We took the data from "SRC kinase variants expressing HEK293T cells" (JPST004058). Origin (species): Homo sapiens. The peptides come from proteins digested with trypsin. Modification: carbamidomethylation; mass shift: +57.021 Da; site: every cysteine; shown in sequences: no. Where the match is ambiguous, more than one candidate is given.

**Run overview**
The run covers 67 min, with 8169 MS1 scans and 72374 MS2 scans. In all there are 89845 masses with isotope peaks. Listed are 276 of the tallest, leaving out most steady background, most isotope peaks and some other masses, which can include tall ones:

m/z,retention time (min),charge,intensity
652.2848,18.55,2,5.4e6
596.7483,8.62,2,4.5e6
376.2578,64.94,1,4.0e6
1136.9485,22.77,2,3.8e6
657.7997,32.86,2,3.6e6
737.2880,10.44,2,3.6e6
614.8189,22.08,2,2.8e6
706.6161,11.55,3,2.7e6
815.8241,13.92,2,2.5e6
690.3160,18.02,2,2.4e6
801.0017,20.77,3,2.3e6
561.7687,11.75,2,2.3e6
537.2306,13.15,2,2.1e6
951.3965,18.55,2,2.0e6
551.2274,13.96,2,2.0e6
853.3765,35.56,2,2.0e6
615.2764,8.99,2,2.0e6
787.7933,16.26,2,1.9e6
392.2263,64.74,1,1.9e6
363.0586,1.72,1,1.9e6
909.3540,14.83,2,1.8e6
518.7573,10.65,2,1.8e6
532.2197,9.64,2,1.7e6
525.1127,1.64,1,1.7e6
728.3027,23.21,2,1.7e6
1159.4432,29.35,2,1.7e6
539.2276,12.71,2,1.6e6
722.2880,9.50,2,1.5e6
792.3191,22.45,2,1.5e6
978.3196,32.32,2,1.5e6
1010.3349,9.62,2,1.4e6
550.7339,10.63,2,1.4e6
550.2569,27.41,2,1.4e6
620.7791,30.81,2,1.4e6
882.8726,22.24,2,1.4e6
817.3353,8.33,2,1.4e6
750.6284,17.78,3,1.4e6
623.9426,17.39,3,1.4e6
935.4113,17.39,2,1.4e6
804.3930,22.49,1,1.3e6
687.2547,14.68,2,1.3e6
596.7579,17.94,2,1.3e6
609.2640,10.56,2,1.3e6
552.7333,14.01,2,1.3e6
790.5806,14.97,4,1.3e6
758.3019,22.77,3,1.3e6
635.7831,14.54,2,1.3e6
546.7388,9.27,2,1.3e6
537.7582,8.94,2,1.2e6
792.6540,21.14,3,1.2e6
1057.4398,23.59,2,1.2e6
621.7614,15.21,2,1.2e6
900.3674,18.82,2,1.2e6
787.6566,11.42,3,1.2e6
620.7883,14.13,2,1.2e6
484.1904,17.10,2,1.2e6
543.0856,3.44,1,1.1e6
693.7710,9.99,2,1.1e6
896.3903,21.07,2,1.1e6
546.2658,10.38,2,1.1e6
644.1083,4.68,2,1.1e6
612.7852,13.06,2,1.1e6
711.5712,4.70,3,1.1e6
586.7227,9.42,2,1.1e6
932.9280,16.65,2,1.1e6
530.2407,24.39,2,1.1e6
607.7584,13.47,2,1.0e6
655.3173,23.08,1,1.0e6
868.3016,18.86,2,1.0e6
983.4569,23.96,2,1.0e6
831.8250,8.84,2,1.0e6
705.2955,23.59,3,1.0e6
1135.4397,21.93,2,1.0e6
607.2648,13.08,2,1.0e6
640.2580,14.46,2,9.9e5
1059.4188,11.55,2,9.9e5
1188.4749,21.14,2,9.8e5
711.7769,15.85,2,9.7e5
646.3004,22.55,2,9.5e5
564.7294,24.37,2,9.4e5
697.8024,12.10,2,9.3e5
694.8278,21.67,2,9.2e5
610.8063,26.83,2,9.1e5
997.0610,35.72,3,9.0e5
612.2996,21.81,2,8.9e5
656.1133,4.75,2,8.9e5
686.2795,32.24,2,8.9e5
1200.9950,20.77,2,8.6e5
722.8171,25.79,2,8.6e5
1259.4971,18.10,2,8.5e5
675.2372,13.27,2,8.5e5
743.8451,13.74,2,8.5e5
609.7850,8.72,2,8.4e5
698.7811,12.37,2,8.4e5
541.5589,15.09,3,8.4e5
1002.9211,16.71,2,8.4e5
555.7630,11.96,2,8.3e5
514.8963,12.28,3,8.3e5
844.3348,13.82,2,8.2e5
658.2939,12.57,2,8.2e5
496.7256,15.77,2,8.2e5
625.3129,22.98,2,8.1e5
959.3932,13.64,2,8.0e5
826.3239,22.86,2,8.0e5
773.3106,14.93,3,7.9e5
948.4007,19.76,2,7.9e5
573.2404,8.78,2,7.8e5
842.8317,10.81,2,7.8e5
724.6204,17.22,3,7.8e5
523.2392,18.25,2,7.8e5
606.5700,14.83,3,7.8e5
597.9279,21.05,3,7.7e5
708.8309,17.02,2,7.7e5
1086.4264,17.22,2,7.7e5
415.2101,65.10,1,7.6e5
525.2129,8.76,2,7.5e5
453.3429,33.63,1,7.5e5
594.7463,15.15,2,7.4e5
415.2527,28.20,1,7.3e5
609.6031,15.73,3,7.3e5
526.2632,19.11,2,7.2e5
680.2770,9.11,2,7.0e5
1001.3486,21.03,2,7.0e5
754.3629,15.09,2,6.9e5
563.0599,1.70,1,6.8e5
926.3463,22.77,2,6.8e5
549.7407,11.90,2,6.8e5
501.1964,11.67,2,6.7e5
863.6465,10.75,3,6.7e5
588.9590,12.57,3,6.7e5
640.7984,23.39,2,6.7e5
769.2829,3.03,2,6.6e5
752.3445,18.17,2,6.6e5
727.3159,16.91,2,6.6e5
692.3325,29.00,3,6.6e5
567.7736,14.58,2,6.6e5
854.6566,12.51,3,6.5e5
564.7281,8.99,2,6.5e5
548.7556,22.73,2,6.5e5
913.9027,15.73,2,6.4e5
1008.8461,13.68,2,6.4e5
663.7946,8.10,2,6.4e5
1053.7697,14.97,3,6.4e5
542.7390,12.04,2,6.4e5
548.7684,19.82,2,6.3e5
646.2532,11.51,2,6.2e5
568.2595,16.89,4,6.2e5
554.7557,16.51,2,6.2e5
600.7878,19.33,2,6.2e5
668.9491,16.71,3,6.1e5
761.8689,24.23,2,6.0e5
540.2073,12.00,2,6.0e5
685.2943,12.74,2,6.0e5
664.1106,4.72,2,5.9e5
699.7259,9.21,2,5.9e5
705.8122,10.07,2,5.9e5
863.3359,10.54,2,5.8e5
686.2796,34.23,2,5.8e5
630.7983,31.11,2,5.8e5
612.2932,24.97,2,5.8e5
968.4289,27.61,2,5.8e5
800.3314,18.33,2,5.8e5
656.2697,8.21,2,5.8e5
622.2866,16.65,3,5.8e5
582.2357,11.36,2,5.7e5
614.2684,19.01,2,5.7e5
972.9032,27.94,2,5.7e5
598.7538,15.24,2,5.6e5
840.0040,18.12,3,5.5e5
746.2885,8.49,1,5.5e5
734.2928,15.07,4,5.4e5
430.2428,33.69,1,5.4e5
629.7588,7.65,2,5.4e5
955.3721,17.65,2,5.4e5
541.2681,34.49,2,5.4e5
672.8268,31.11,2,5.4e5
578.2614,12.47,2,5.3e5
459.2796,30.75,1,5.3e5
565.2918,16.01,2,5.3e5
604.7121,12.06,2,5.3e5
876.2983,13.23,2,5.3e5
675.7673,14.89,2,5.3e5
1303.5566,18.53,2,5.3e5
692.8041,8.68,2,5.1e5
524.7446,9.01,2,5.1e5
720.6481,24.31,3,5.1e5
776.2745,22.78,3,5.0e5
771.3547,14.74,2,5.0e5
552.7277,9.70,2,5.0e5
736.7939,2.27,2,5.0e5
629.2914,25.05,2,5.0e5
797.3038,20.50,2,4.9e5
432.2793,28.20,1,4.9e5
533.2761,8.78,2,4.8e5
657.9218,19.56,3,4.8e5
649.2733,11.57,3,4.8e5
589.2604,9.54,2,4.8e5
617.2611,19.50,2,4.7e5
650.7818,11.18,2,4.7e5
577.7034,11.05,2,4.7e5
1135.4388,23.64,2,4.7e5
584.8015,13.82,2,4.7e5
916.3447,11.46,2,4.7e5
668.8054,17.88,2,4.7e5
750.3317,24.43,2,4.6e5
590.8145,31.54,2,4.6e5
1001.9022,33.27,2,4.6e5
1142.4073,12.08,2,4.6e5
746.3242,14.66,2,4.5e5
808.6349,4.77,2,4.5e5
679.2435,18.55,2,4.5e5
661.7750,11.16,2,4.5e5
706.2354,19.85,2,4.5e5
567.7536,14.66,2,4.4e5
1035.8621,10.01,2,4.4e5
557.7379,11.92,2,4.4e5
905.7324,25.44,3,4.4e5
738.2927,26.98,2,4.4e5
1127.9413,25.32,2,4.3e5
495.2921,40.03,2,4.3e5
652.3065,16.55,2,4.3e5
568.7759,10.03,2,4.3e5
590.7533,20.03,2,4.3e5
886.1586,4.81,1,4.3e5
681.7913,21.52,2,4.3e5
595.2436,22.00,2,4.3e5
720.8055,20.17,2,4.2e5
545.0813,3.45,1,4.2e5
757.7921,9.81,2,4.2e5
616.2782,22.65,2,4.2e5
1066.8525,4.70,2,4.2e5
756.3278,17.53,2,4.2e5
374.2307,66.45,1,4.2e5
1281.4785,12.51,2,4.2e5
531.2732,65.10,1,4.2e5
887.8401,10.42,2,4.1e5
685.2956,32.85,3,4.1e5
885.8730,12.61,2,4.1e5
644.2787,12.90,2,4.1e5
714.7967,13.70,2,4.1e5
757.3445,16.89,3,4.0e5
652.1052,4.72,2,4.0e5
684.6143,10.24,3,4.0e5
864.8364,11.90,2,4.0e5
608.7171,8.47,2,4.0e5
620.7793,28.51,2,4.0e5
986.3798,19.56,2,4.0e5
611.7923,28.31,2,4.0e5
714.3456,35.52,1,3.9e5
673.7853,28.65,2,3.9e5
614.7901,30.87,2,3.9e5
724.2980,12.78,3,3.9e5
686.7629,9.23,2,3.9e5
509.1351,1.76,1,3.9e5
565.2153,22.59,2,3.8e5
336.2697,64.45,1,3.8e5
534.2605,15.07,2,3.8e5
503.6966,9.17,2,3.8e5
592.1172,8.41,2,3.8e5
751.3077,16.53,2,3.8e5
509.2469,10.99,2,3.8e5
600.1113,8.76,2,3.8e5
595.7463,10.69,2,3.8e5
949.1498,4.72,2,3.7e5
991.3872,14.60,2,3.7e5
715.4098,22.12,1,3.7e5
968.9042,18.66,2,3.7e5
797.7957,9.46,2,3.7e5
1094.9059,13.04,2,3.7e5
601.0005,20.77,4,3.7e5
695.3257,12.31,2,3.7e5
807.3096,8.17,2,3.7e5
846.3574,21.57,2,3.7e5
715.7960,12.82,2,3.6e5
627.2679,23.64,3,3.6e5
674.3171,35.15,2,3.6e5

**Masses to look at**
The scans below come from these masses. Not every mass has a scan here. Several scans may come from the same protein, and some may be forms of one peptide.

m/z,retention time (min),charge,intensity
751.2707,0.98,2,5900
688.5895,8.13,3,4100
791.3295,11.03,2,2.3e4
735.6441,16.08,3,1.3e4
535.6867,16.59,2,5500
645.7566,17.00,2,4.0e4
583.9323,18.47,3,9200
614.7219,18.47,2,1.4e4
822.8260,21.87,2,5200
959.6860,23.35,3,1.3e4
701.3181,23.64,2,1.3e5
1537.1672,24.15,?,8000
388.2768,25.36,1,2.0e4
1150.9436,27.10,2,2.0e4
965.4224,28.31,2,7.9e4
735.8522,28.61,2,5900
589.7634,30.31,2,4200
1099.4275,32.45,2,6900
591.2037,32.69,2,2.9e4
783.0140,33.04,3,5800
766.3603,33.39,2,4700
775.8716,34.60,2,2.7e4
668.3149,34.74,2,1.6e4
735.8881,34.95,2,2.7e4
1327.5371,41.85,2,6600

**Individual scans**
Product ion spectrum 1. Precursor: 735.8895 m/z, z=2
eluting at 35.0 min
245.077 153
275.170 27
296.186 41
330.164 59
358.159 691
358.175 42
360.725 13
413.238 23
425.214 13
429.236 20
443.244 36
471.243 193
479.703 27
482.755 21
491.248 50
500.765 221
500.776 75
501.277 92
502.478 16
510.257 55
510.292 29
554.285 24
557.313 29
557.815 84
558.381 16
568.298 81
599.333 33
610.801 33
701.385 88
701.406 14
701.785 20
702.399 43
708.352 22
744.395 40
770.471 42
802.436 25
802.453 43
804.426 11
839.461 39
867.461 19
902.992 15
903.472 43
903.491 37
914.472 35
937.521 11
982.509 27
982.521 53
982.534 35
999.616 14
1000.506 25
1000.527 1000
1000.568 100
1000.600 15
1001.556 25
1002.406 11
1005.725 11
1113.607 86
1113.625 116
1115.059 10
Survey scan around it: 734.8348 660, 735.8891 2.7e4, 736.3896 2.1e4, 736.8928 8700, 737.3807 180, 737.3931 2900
Peaks accounted for:
275.17	y2 +QK
491.25	y4 +SE
701.39	y6 +PI
802.44	y7 +T
903.47	y8 +T
1000.53	y9 +P
500.77	y9++
1113.61	y10 +L
557.31	y10++
245.08	b2 +DE
358.16	b3 +I
471.24	b4 +L
568.30	b5 +P
867.46	b8 +TTP
443.24	y8-H2O++
982.52	y9-H2O
330.16	a3
413.24	int(LPTT)
510.29	int(PTTPI)
Proposed peptide: DEILPTTPISEQK 0.99
Source protein: Small ribosomal subunit protein uS3 (RPS3, P23396)

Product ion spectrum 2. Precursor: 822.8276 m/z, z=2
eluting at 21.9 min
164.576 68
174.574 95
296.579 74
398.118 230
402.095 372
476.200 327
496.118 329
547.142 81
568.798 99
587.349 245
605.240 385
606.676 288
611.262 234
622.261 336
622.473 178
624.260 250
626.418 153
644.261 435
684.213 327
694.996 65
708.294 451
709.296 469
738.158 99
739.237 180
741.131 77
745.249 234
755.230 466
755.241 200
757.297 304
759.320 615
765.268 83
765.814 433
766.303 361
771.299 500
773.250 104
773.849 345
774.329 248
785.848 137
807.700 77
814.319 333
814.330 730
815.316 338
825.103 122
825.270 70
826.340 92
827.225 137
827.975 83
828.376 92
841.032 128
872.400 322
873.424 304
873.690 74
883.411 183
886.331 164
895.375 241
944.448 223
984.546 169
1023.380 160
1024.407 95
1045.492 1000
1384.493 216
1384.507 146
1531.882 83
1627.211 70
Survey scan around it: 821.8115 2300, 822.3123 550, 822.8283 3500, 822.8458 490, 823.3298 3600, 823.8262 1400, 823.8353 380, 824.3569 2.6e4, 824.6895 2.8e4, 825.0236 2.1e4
Peaks accounted for:
622.26	y5
759.32	y6 +H
872.40	y7 +L
644.26	y10++ +Y[Phospho]TA
708.29	y12++ +AG
773.25	b7
886.33	b8 +L
1023.38	b9 +H
605.24	y5-NH3
755.24	b7-H2O
745.25	a7
814.32	parent-NH3++
Proposed peptide: DNAGY[Phospho]TALHEACSR 0.90
Source protein: BCL-6 corepressor-like protein 1 (BCORL1, Q5H9F3)

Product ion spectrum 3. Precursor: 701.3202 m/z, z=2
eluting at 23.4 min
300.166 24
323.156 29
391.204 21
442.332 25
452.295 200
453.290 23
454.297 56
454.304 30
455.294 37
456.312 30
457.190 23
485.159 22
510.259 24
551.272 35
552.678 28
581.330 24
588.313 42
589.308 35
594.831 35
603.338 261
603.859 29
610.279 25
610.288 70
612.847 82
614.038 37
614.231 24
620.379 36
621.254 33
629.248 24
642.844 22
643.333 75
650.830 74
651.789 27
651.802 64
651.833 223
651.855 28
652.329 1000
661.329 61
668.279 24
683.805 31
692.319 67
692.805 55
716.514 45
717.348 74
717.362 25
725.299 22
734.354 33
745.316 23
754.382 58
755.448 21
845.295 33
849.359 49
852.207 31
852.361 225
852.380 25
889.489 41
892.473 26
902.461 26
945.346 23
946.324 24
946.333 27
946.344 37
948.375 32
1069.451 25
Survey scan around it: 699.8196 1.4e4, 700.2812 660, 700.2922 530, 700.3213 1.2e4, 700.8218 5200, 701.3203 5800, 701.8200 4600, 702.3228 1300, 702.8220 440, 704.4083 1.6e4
Peaks accounted for:
588.31	y5
852.36	y7 +PS[Phospho]
754.38	y7-H3PO4
452.30	b4-H3PO4
652.33	parent-H3PO4++
692.32	parent-H2O++
692.81	parent-NH3++
Proposed peptide: LRLS[Phospho]PS[Phospho]PTSQR 0.25; LRLS[Phospho]PSPTS[Phospho]QR 0.25; LRLS[Phospho]PSPT[Phospho]SQR 0.10
Source protein: Prelamin-A/C (LMNA, P02545), if the peptide is right

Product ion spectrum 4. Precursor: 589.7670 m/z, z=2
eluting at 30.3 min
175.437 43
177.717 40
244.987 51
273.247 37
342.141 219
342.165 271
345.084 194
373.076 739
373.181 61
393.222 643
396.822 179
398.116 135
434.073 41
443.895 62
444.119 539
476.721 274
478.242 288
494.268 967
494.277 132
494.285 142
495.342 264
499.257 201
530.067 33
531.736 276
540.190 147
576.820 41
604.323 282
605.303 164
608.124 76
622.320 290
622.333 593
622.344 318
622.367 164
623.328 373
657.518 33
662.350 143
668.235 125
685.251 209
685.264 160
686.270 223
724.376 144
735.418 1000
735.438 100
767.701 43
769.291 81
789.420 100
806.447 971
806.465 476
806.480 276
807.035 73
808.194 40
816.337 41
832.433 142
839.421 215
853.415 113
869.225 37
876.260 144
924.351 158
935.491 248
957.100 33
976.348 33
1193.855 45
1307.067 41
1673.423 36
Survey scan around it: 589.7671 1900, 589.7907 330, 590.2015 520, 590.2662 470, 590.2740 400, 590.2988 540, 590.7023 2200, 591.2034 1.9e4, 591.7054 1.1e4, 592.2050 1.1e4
Peaks accounted for:
393.22	y3 +FAR
494.27	y4 +T
622.33	y5 +Q
735.42	y6 +L
806.45	y7 +A
935.49	y8 +E
373.08	b2 +Y[Phospho]E
444.12	b3 +A
685.26	b5 +LQ
604.32	y5-H2O
605.30	y5-NH3
789.42	y7-NH3
668.24	b5-NH3
769.29	b6-NH3
345.08	a2
Proposed peptide: Y[Phospho]EALQTFAR 0.99
Source protein: Transcription factor MafG (MAFG, O15525) (or a close relative)

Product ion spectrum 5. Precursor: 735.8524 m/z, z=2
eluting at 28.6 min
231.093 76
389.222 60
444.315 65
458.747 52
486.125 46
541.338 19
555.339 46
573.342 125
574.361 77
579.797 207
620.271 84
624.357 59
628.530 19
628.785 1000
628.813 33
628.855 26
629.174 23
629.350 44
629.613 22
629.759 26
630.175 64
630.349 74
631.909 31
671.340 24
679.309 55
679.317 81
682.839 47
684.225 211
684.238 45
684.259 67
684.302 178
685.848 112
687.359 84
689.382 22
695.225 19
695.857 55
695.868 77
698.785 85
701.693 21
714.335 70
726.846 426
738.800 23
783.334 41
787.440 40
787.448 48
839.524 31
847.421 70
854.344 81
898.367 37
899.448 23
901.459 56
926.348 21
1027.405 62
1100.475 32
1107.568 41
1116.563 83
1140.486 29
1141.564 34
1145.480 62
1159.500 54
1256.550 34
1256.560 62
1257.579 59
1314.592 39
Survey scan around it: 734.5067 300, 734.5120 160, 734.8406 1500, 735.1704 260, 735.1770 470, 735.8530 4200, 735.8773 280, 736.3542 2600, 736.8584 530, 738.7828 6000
Peaks accounted for:
573.34	y4
787.44	y6 +VD
458.75	y7++ +E
1159.50	y8 +Y[Phospho]
1256.56	y9 +P
628.79	y9++
679.31	y10++ +T
684.26	b5
783.33	b6 +V
898.37	b7 +D
1027.41	b8 +E
1140.49	b9 +L
555.34	y4-H2O
671.34	y5-NH3
899.45	y7-NH3
620.27	y9-NH3++
726.85	parent-H2O++
684.23	int(PY[Phospho]EVD)
Proposed peptide: LTPY[Phospho]EVDELRR 0.99
Source protein: Probable ATP-dependent RNA helicase DDX17 (DDX17, Q92841)

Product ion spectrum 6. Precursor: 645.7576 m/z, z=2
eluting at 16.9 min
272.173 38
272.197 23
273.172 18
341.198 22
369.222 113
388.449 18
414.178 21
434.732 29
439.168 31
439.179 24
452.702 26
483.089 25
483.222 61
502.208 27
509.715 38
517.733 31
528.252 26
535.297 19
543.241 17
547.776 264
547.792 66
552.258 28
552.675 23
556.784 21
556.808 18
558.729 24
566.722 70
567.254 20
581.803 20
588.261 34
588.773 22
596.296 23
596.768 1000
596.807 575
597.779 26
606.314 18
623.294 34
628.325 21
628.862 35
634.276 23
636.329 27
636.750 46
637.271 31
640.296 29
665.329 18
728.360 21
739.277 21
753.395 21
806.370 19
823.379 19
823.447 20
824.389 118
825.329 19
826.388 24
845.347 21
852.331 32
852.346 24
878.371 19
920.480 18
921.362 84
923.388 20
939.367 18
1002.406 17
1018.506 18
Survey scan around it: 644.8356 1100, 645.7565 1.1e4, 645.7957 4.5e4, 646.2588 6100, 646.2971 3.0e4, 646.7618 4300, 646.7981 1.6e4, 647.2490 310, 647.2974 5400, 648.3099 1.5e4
Peaks accounted for: no ion series assigned
Proposed peptide: not identified

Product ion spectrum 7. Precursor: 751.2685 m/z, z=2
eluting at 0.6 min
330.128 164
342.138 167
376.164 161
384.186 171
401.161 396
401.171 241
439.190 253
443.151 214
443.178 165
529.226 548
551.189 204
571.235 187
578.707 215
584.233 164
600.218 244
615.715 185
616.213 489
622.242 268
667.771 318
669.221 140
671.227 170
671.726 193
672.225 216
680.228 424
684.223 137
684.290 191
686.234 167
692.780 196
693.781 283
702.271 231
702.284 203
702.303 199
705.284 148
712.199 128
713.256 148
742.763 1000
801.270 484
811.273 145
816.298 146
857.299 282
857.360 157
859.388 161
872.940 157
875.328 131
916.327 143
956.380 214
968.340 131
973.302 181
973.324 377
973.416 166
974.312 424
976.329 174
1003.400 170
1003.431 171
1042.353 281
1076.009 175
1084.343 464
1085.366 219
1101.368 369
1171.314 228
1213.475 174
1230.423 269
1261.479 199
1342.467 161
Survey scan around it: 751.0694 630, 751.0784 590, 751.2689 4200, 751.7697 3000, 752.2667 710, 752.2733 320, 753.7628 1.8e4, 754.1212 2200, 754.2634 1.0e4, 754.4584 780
Peaks accounted for:
443.15	y3 +S[Phospho]EK
686.23	y5 +QD
801.27	y6 +D
973.32	y8 +GD
1101.37	y9 +Q
551.19	y9++
1230.42	y10 +E
615.72	y10++
680.23	y11++ +E
401.17	b4
529.23	b5 +Q
816.30	b8 +GDD
669.22	y5-NH3
875.33	y8-H3PO4
1003.40	y9-H3PO4
1084.34	y9-NH3
1261.48	y11-H3PO4
671.23	y11-H2O++
671.73	y11-NH3++
1042.35	b10-NH3
702.28	parent-H3PO4++
742.76	parent-NH3++
330.13	int(AEE)
672.23	y11-NH3++ 13C
Proposed peptide: AAEEQGDDQDS[Phospho]EK 0.99
Source protein: Heterogeneous nuclear ribonucleoprotein U-like protein 2 (HNRNPUL2, Q1KMD3)

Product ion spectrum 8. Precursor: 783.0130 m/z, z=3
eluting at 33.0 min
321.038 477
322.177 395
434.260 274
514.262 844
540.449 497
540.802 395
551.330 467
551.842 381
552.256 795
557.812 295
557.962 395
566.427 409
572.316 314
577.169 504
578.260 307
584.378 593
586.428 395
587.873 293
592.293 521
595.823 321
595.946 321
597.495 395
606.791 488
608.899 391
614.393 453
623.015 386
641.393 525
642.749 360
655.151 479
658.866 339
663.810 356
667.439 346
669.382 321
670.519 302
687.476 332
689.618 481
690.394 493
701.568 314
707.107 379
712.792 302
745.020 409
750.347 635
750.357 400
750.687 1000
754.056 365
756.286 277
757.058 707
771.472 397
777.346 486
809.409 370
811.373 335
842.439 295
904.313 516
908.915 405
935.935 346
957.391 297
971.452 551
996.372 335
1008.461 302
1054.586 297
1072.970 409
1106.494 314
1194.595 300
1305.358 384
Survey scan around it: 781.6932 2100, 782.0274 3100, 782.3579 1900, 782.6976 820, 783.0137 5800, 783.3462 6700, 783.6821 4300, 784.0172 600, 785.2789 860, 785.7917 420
Peaks accounted for:
434.26	y4
842.44	y8
811.37	b7
957.39	b17++
1008.46	b19-H3PO4++
750.36	parent-H3PO4+++
777.35	parent-NH3+++
750.69	parent-H3PO4+++ 13C
Proposed peptide: HQDGLPYIDDS[Phospho]PSSSPHLSSK 0.20; HQDGLPYIDDSPS[Phospho]SSPHLSSK 0.20; HQDGLPYIDDSPSSS[Phospho]PHLSSK 0.10; HQDGLPY[Phospho]IDDSPSSSPHLSSK 0.05
Source protein: Breakpoint cluster region protein (BCR, P11274), if the peptide is right

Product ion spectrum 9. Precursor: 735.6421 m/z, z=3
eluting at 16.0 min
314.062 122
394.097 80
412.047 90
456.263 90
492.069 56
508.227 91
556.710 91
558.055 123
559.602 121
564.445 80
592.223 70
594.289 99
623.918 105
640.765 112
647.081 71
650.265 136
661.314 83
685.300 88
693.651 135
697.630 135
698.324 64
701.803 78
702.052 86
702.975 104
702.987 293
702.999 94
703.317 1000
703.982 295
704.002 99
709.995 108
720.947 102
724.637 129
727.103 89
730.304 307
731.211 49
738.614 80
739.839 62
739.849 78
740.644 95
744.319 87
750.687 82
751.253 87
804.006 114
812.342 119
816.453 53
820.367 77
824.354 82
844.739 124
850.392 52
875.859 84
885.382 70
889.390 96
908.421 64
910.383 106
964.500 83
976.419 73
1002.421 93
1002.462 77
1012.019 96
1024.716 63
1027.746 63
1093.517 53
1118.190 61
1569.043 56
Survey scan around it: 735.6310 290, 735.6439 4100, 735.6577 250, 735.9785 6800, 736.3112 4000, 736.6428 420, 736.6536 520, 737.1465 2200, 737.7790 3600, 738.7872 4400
Peaks accounted for:
820.37	y8
1093.52	y11 +SVS
739.85	y15++
1002.42	y19++
697.63	y20+++ +S
556.71	b10++
456.26	y4-H2O
889.39	y9-H2O
640.77	b12-H2O++
701.80	b14-H3PO4++
910.38	b19-H3PO4++
702.99	parent-H3PO4+++
Proposed peptide: NSS[Phospho]RDSGRGDSVSDSGSDALR 0.40; NSSRDS[Phospho]GRGDSVSDSGSDALR 0.35; NS[Phospho]SRDSGRGDSVSDSGSDALR 0.15
Source protein: Programmed cell death protein 4 (PDCD4, Q53EL6)

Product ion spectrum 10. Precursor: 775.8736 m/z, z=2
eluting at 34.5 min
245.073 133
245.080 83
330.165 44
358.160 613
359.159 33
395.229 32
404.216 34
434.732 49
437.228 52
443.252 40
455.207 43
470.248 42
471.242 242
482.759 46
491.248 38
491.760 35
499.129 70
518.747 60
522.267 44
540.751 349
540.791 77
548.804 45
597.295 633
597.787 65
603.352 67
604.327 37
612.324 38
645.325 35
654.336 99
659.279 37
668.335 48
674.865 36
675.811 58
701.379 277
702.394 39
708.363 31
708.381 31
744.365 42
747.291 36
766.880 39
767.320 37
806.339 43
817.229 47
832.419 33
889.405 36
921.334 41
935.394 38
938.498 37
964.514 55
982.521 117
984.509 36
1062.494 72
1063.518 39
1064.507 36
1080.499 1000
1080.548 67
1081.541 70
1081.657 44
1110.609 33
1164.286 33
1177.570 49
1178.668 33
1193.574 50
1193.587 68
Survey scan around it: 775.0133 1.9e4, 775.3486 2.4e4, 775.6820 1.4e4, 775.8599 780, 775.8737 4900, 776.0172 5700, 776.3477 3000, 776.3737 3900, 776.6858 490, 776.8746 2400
Relative to scan 1, this peptide measures about 79.97 Da heavier. Recurring here: scan 1's b2, b3, b4, y4 and y6. Moved by the same mass, divided by the ion's charge: that scan's y9 to 1080.50, y9++ to 540.75, y10 to 1193.59, y10++ to 597.30.
Peaks accounted for:
404.22	y3 +EQK
491.25	y4 +S
604.33	y5 +I
701.38	y6 +P
1080.50	y9 +PTT[Phospho]
540.75	y9++
1193.59	y10 +L
597.30	y10++
245.08	b2 +DE
358.16	b3 +I
471.24	b4 +L
982.52	y9-H3PO4
1062.49	y9-H2O
491.76	y9-H3PO4++
645.33	y11-NH3++
330.17	a3
443.25	a4
766.88	parent-H2O++
Proposed peptide: DEILPTT[Phospho]PISEQK 0.75; DEILPT[Phospho]TPISEQK 0.20
Source protein: Small ribosomal subunit protein uS3 (RPS3, P23396)

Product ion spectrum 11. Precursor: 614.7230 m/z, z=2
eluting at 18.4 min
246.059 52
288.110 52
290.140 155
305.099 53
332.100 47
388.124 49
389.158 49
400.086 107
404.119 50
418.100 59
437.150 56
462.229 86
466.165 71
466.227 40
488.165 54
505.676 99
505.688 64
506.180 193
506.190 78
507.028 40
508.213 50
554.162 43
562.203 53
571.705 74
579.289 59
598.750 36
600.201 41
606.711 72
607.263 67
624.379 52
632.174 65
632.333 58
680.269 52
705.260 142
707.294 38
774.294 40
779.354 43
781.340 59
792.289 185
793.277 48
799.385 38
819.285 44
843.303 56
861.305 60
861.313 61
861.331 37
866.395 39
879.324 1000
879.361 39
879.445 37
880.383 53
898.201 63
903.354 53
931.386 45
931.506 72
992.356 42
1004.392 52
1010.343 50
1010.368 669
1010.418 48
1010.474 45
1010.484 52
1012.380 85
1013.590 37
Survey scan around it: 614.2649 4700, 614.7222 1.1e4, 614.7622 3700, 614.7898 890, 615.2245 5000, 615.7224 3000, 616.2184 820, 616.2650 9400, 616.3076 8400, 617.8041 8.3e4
Peaks accounted for:
462.23	y4
705.26	y5 +Y[Phospho]
792.29	y6 +S
879.32	y7 +S
1010.37	y8 +M
505.69	y8++
437.15	b4
774.29	y6-H2O
861.31	y7-H2O
992.36	y8-H2O
562.20	y9-H2O++
506.18	b5-H2O
418.10	int(SSY[Phospho])
506.19	y8++ 13C
Proposed peptide: SMMSSY[Phospho]TADR 0.99
Source protein: Protein SON (SON, P18583)

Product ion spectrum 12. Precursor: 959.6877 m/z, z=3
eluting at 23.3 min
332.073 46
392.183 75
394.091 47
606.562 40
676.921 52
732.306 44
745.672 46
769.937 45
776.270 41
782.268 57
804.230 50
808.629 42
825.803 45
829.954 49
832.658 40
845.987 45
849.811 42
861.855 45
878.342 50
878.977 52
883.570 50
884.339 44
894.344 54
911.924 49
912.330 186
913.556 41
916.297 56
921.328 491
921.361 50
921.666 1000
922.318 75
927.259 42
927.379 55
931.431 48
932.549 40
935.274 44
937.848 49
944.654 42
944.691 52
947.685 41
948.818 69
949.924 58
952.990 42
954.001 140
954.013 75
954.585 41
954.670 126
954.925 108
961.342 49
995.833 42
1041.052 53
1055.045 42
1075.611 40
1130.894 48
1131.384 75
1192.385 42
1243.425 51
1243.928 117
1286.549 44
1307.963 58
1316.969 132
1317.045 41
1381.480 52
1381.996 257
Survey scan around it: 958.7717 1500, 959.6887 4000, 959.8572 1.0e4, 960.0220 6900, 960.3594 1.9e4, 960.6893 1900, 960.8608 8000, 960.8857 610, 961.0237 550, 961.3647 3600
Peaks accounted for:
392.18	y3 +FEP
732.31	y6 +DPQ
782.27	b13++
1130.89	b19++
1243.43	b21++ +PQ
1316.97	b22++ +F
1381.48	b23++ +E
995.83	b17-H2O++
1307.96	b22-H2O++
954.01	parent-NH3+++
1243.93	b21++ 13C
Proposed peptide: DTHEDHDTS[Phospho]TENTDESNHDPQFEP 0.15; DT[Phospho]HEDHDTSTENTDESNHDPQFEP 0.10; DTHEDHDTSTENTDES[Phospho]NHDPQFEP 0.10; DTHEDHDT[Phospho]STENTDESNHDPQFEP 0.05
Source protein: Ran-specific GTPase-activating protein (RANBP1, P43487), if the peptide is right

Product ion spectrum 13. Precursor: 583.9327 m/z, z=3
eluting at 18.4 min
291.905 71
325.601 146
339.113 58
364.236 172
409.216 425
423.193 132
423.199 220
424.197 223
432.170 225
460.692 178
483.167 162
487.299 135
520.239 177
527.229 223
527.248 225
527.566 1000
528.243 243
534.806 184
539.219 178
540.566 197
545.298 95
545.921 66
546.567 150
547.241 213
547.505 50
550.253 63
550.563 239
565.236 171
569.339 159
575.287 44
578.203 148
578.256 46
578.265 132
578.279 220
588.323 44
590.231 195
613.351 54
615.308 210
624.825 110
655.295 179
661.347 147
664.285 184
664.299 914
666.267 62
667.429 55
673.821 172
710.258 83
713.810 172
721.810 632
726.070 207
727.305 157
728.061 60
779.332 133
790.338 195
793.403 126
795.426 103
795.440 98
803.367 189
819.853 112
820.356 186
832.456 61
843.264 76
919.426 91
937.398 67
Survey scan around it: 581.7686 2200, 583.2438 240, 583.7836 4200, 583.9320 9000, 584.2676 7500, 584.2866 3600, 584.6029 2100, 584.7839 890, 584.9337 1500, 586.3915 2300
Peaks accounted for:
409.22	y3 +AYR
664.30	y10++
721.81	y11++ +D
790.34	y12++ +H
527.23	y12+++
423.20	b4
520.24	b5 +P
655.30	y10-H2O++
779.33	b13-H2O++
578.26	parent-NH3+++
Proposed peptide: LGHDPY[Phospho]RLGHDAYR 0.85
Source protein: Protein SON (SON, P18583)

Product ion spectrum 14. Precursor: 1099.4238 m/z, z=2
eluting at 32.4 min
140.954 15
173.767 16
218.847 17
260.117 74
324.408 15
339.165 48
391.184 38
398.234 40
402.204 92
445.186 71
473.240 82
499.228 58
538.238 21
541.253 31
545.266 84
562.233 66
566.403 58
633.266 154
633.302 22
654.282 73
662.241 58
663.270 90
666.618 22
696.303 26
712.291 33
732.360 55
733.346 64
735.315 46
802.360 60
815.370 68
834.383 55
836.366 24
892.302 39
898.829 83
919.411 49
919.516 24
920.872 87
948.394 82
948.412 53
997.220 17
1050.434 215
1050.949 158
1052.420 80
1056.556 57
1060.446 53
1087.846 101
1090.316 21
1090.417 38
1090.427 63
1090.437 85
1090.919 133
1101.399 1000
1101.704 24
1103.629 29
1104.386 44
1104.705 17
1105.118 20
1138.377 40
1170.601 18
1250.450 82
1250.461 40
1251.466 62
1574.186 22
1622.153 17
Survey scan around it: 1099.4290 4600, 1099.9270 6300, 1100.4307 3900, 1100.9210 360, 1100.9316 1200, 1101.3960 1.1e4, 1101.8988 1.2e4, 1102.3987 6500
Peaks accounted for:
391.18	y3 +DEK
1250.45	y10
898.83	y15++
402.20	b5
562.23	b6 +C
633.27	b7 +A
948.41	b10 +VTD
920.87	y17-H3PO4++
815.37	b9-H2O
1050.43	parent-H3PO4++
1090.43	parent-H2O++
1090.92	parent-NH3++
Proposed peptide: TSAAACAVTDLSDDS[Phospho]DFDEK 0.65; TSAAACAVTDLS[Phospho]DDSDFDEK 0.25
Source protein: Something about silencing protein 10 (UTP3, Q9NQZ2)

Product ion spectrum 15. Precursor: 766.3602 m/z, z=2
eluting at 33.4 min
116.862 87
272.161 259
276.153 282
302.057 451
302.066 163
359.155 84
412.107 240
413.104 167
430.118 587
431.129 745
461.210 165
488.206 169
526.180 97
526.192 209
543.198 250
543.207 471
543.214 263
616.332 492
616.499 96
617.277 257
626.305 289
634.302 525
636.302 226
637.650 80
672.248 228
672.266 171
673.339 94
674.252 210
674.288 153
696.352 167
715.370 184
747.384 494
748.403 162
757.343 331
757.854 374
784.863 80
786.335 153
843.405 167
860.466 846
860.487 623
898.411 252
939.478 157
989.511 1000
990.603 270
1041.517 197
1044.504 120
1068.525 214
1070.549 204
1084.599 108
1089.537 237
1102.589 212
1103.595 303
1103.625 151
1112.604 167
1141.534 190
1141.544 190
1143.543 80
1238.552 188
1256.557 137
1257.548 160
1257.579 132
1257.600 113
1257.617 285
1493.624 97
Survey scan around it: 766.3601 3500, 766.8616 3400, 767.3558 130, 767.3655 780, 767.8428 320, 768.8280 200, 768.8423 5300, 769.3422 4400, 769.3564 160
Peaks accounted for: no ion series assigned
Proposed peptide: no reliable match

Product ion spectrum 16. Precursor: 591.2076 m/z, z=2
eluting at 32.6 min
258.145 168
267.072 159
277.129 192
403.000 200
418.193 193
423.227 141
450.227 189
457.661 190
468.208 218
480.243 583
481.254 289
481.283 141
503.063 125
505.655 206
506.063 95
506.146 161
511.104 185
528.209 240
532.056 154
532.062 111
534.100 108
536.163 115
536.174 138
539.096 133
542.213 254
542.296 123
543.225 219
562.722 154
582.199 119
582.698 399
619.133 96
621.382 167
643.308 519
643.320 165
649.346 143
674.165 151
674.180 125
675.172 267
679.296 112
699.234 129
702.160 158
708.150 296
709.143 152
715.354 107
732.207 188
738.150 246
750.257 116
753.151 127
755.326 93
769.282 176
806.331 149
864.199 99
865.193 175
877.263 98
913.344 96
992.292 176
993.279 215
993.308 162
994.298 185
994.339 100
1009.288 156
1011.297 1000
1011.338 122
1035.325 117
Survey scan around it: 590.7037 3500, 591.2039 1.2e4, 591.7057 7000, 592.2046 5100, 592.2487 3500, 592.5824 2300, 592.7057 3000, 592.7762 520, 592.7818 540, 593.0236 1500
Peaks accounted for: no ion series assigned
Proposed peptide: not identified

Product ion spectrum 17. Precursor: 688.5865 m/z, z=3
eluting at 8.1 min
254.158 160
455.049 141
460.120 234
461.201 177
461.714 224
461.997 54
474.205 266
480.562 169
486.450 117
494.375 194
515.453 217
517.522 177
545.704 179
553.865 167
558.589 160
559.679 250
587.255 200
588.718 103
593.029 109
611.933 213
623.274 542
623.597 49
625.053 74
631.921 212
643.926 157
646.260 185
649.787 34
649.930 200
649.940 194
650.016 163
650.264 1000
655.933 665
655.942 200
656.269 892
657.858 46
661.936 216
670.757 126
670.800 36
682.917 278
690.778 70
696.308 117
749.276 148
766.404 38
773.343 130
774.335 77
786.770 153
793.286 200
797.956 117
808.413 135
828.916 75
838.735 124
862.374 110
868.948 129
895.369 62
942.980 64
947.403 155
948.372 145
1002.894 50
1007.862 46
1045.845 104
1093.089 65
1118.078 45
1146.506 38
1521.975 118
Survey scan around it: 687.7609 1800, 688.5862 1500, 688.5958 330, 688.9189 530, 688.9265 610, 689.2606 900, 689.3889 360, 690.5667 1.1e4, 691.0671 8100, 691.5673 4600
Peaks accounted for:
773.34	y7
947.40	y9 +SS
474.21	y9++
587.26	y11++ +PE
670.76	y12++ +S[Phospho]
254.16	b2 +RP
786.77	b14++
749.28	y14-NH3++
793.29	b7-H3PO4
655.93	parent-H3PO4+++
682.92	parent-NH3+++
656.27	parent-H3PO4+++ 13C
Proposed peptide: RPES[Phospho]SSS[Phospho]PESSSGHTEDK 0.30; RPESSS[Phospho]S[Phospho]PESSSGHTEDK 0.25; RPESS[Phospho]SS[Phospho]PESSSGHTEDK 0.20; RPESS[Phospho]S[Phospho]SPESSSGHTEDK 0.05
Source protein: Homeobox protein Hox-A11 (HOXA11, P31270), if the peptide is right

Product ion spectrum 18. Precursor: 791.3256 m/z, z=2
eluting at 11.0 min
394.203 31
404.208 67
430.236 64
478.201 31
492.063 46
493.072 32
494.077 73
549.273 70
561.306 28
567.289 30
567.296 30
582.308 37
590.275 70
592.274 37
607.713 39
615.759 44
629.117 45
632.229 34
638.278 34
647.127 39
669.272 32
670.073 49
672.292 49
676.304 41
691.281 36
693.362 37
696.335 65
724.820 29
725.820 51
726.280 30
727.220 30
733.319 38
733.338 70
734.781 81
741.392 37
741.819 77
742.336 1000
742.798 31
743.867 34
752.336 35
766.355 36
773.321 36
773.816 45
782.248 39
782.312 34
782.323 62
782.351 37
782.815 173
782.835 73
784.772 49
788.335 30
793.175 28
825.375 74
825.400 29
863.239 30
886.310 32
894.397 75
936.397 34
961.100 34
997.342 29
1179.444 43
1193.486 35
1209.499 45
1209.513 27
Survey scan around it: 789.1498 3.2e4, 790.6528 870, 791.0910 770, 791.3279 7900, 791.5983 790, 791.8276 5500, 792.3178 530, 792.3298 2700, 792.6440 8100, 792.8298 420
Peaks accounted for:
404.21	y3 +EQK
590.28	y5 +AD
886.31	y7 +ES[Phospho]
734.78	y12++
430.24	b4
567.29	b5 +H
696.34	b6 +E
825.38	b7 +E
788.34	y7-H3PO4
997.34	y8-H2O
632.23	y10-NH3++
726.28	y12-NH3++
549.27	b5-H2O
894.40	b8-H3PO4
1209.50	b11-H3PO4
669.27	b12-H3PO4++
742.34	parent-H3PO4++
782.32	parent-H2O++
782.82	parent-NH3++
Proposed peptide: LSTQHEES[Phospho]ADEQK 0.99
Source protein: Zinc finger and SCAN domain-containing protein 21 (ZSCAN21, Q9Y5A6)

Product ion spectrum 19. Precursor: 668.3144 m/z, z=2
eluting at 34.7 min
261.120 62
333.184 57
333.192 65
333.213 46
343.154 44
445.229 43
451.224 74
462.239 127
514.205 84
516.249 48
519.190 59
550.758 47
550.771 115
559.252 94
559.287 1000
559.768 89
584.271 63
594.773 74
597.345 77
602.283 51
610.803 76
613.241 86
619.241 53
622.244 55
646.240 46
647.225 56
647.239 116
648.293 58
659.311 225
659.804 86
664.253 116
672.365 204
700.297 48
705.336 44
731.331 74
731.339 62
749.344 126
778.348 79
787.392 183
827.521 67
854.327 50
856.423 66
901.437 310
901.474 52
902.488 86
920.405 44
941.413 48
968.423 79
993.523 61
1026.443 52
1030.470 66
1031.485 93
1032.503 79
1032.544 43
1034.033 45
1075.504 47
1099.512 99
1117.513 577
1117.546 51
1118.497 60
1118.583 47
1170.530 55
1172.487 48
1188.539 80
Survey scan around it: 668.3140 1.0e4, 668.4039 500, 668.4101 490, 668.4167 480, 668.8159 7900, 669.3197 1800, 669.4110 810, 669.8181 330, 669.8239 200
Peaks accounted for:
333.19	y2 +WK
462.24	y3 +E
559.29	y4 +P
672.37	y5 +L
787.39	y6 +D
901.44	y7 +N
451.22	y7++
1030.47	y8 +E
1117.51	y9 +S
559.25	y9++
1188.54	y10 +A
594.77	y10++
664.25	b6
1099.51	y9-H2O
550.76	y9-NH3++
1170.53	y10-H2O
646.24	b6-H2O
647.23	b6-NH3
1172.49	b10-NH3
659.31	parent-H2O++
659.80	parent-NH3++
Proposed peptide: FASENDLPEWK 0.99
Source protein: Ran-specific GTPase-activating protein (RANBP1, P43487)

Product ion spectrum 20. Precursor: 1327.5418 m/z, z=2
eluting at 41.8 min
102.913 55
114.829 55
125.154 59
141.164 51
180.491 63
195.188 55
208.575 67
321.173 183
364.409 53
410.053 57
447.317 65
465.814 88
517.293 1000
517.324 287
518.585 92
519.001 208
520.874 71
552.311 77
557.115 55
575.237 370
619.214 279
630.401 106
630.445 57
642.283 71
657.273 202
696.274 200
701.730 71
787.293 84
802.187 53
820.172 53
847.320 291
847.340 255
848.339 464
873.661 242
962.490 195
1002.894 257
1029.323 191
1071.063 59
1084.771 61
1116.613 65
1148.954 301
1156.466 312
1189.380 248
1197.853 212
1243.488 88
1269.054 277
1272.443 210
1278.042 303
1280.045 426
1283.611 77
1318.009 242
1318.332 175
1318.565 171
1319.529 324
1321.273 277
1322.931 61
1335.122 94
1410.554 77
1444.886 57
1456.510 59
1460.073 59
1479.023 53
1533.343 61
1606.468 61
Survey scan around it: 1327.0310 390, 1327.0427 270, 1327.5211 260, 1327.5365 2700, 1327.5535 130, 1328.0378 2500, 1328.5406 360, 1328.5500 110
Peaks accounted for:
321.17	y3 +SSK
517.29	y5 +PV
1156.47	y10
1243.49	y11 +S
847.32	b8
1410.55	b13
657.27	b6-H2O
1278.04	parent-H3PO4++
1318.01	parent-H2O++
Proposed peptide: VEEESTGDPFGFDSDDES[Phospho]LPVSSK as its M+1 isotope 0.55
Source protein: Wings apart-like protein homolog (WAPL, Q7Z5K2), if the peptide is right

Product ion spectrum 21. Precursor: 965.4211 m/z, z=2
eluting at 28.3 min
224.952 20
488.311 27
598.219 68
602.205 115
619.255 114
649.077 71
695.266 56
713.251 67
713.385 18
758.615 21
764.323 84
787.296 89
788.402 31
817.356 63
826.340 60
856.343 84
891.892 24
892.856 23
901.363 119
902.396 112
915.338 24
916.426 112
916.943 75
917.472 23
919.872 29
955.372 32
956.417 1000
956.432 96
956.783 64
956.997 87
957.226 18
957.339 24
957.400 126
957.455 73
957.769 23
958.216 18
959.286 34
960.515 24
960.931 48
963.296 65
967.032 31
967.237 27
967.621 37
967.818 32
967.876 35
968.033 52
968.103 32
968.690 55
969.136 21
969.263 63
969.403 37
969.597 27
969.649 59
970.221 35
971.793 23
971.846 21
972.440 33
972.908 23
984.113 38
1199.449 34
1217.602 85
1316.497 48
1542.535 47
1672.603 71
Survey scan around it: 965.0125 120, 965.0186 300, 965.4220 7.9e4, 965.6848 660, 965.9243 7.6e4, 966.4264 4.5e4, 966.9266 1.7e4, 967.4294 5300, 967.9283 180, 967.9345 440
Peaks accounted for:
488.31	y4
1217.60	y10
901.36	y14++
598.22	b4
713.25	b5 +D
826.34	b6 +L
955.37	b7 +E
1199.45	b9 +ED
713.39	y6-H2O
957.46	y8-H2O
892.86	y14-NH3++
916.43	parent-H3PO4++
956.42	parent-H2O++
Proposed peptide: KPEY[Phospho]DLEEDDQEVLK 0.99
Source protein: Origin recognition complex subunit 2 (ORC2, Q13416)

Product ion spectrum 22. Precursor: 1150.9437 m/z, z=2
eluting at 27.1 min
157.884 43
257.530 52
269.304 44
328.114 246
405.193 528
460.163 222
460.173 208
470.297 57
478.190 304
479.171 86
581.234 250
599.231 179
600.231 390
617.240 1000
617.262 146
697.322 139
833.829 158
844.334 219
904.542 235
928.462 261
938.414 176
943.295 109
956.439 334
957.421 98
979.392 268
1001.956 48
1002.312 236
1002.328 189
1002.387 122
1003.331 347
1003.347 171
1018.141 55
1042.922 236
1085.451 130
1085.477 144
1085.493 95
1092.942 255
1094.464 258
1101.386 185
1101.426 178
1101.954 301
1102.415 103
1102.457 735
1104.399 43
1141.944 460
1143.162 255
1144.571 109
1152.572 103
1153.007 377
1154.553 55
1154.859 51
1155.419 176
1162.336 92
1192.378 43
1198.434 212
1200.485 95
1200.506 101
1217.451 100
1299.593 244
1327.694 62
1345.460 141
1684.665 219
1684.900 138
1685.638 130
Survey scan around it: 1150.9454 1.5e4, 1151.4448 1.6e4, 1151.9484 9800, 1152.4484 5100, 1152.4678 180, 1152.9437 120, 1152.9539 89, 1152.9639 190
Peaks accounted for:
956.44	y8
1200.51	y10 +ED
1299.59	y11 +V
1002.31	b9
1101.39	b10 +V
1345.46	b12 +ED
1101.95	parent-H3PO4++
1141.94	parent-H2O++
1102.46	parent-H3PO4++ 13C
Proposed peptide: T[Phospho]CGSGEVCAVEDGYQGCFPK 0.55; TCGS[Phospho]GEVCAVEDGYQGCFPK 0.05
Source protein: Alpha-tectorin (TECTA, O75443), if the peptide is right

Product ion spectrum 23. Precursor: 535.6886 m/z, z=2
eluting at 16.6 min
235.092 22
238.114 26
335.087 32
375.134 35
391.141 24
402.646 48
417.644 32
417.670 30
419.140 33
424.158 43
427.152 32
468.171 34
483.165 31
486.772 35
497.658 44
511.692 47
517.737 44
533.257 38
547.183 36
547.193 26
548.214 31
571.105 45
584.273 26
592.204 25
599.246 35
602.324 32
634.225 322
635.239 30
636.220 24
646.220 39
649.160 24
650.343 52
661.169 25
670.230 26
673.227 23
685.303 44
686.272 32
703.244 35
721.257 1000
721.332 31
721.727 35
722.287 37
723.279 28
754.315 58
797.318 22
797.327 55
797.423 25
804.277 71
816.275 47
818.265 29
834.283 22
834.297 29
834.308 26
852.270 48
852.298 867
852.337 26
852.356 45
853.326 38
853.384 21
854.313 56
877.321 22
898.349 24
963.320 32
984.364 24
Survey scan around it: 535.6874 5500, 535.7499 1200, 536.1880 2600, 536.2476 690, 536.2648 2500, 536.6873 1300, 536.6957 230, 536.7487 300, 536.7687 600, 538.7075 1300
Peaks accounted for:
547.19	y3 +Y[Phospho]ER
634.23	y4 +S
721.26	y5 +S
852.30	y6 +M
703.24	y5-H2O
834.28	y6-H2O
417.64	y6-H2O++
483.17	y7-H2O++
419.14	b4-H2O
Proposed peptide: SMMSSY[Phospho]ER 0.99
Source protein: Protein SON (SON, P18583)

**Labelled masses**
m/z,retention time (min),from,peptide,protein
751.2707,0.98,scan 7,AAEEQGDDQDS[Phospho]EK,HNRNPUL2
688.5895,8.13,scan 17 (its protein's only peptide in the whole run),RPES[Phospho]SSS[Phospho]PESSSGHTEDK (only a guess),"HOXA11, if the peptide is right (rests on one peptide)"
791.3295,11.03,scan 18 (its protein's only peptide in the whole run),LSTQHEES[Phospho]ADEQK,ZSCAN21 (rests on one peptide)
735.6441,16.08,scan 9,NSS[Phospho]RDSGRGDSVSDSGSDALR (site uncertain),PDCD4
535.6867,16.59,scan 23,SMMSSY[Phospho]ER,SON
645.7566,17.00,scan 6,unknown,-
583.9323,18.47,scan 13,LGHDPY[Phospho]RLGHDAYR,SON
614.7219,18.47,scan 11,SMMSSY[Phospho]TADR,SON
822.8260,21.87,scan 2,DNAGY[Phospho]TALHEACSR,BCORL1
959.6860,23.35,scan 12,DTHEDHDTS[Phospho]TENTDESNHDPQFEP (only a guess),"RANBP1, if the peptide is right"
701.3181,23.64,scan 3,LRLS[Phospho]PS[Phospho]PTSQR (only a guess),"LMNA, if the peptide is right"
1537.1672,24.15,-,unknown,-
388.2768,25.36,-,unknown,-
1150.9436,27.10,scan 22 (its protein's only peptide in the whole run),T[Phospho]CGSGEVCAVEDGYQGCFPK (uncertain),"TECTA, if the peptide is right (rests on one peptide)"
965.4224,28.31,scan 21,KPEY[Phospho]DLEEDDQEVLK,ORC2
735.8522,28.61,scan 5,LTPY[Phospho]EVDELRR,DDX17
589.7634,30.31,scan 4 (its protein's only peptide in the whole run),Y[Phospho]EALQTFAR,MAFG (or a close relative) (rests on one peptide)
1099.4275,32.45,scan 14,TSAAACAVTDLSDDS[Phospho]DFDEK (site uncertain),UTP3
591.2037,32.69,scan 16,unknown,-
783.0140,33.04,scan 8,HQDGLPYIDDS[Phospho]PSSSPHLSSK (only a guess),"BCR, if the peptide is right"
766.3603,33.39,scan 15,unknown,-
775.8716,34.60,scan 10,DEILPTT[Phospho]PISEQK (site uncertain),RPS3
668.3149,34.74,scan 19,FASENDLPEWK,RANBP1
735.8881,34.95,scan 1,DEILPTTPISEQK,RPS3
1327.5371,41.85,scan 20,VEEESTGDPFGFDSDDES[Phospho]LPVSSK as its M+1 isotope (uncertain),"WAPL, if the peptide is right"

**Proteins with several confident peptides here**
- Scans 11, 13 and 23: 3 peptides of Protein SON (SON, P18583). These scans cover residues 930-943, 1008-1015 and 1113-1122 of its 2426 residues.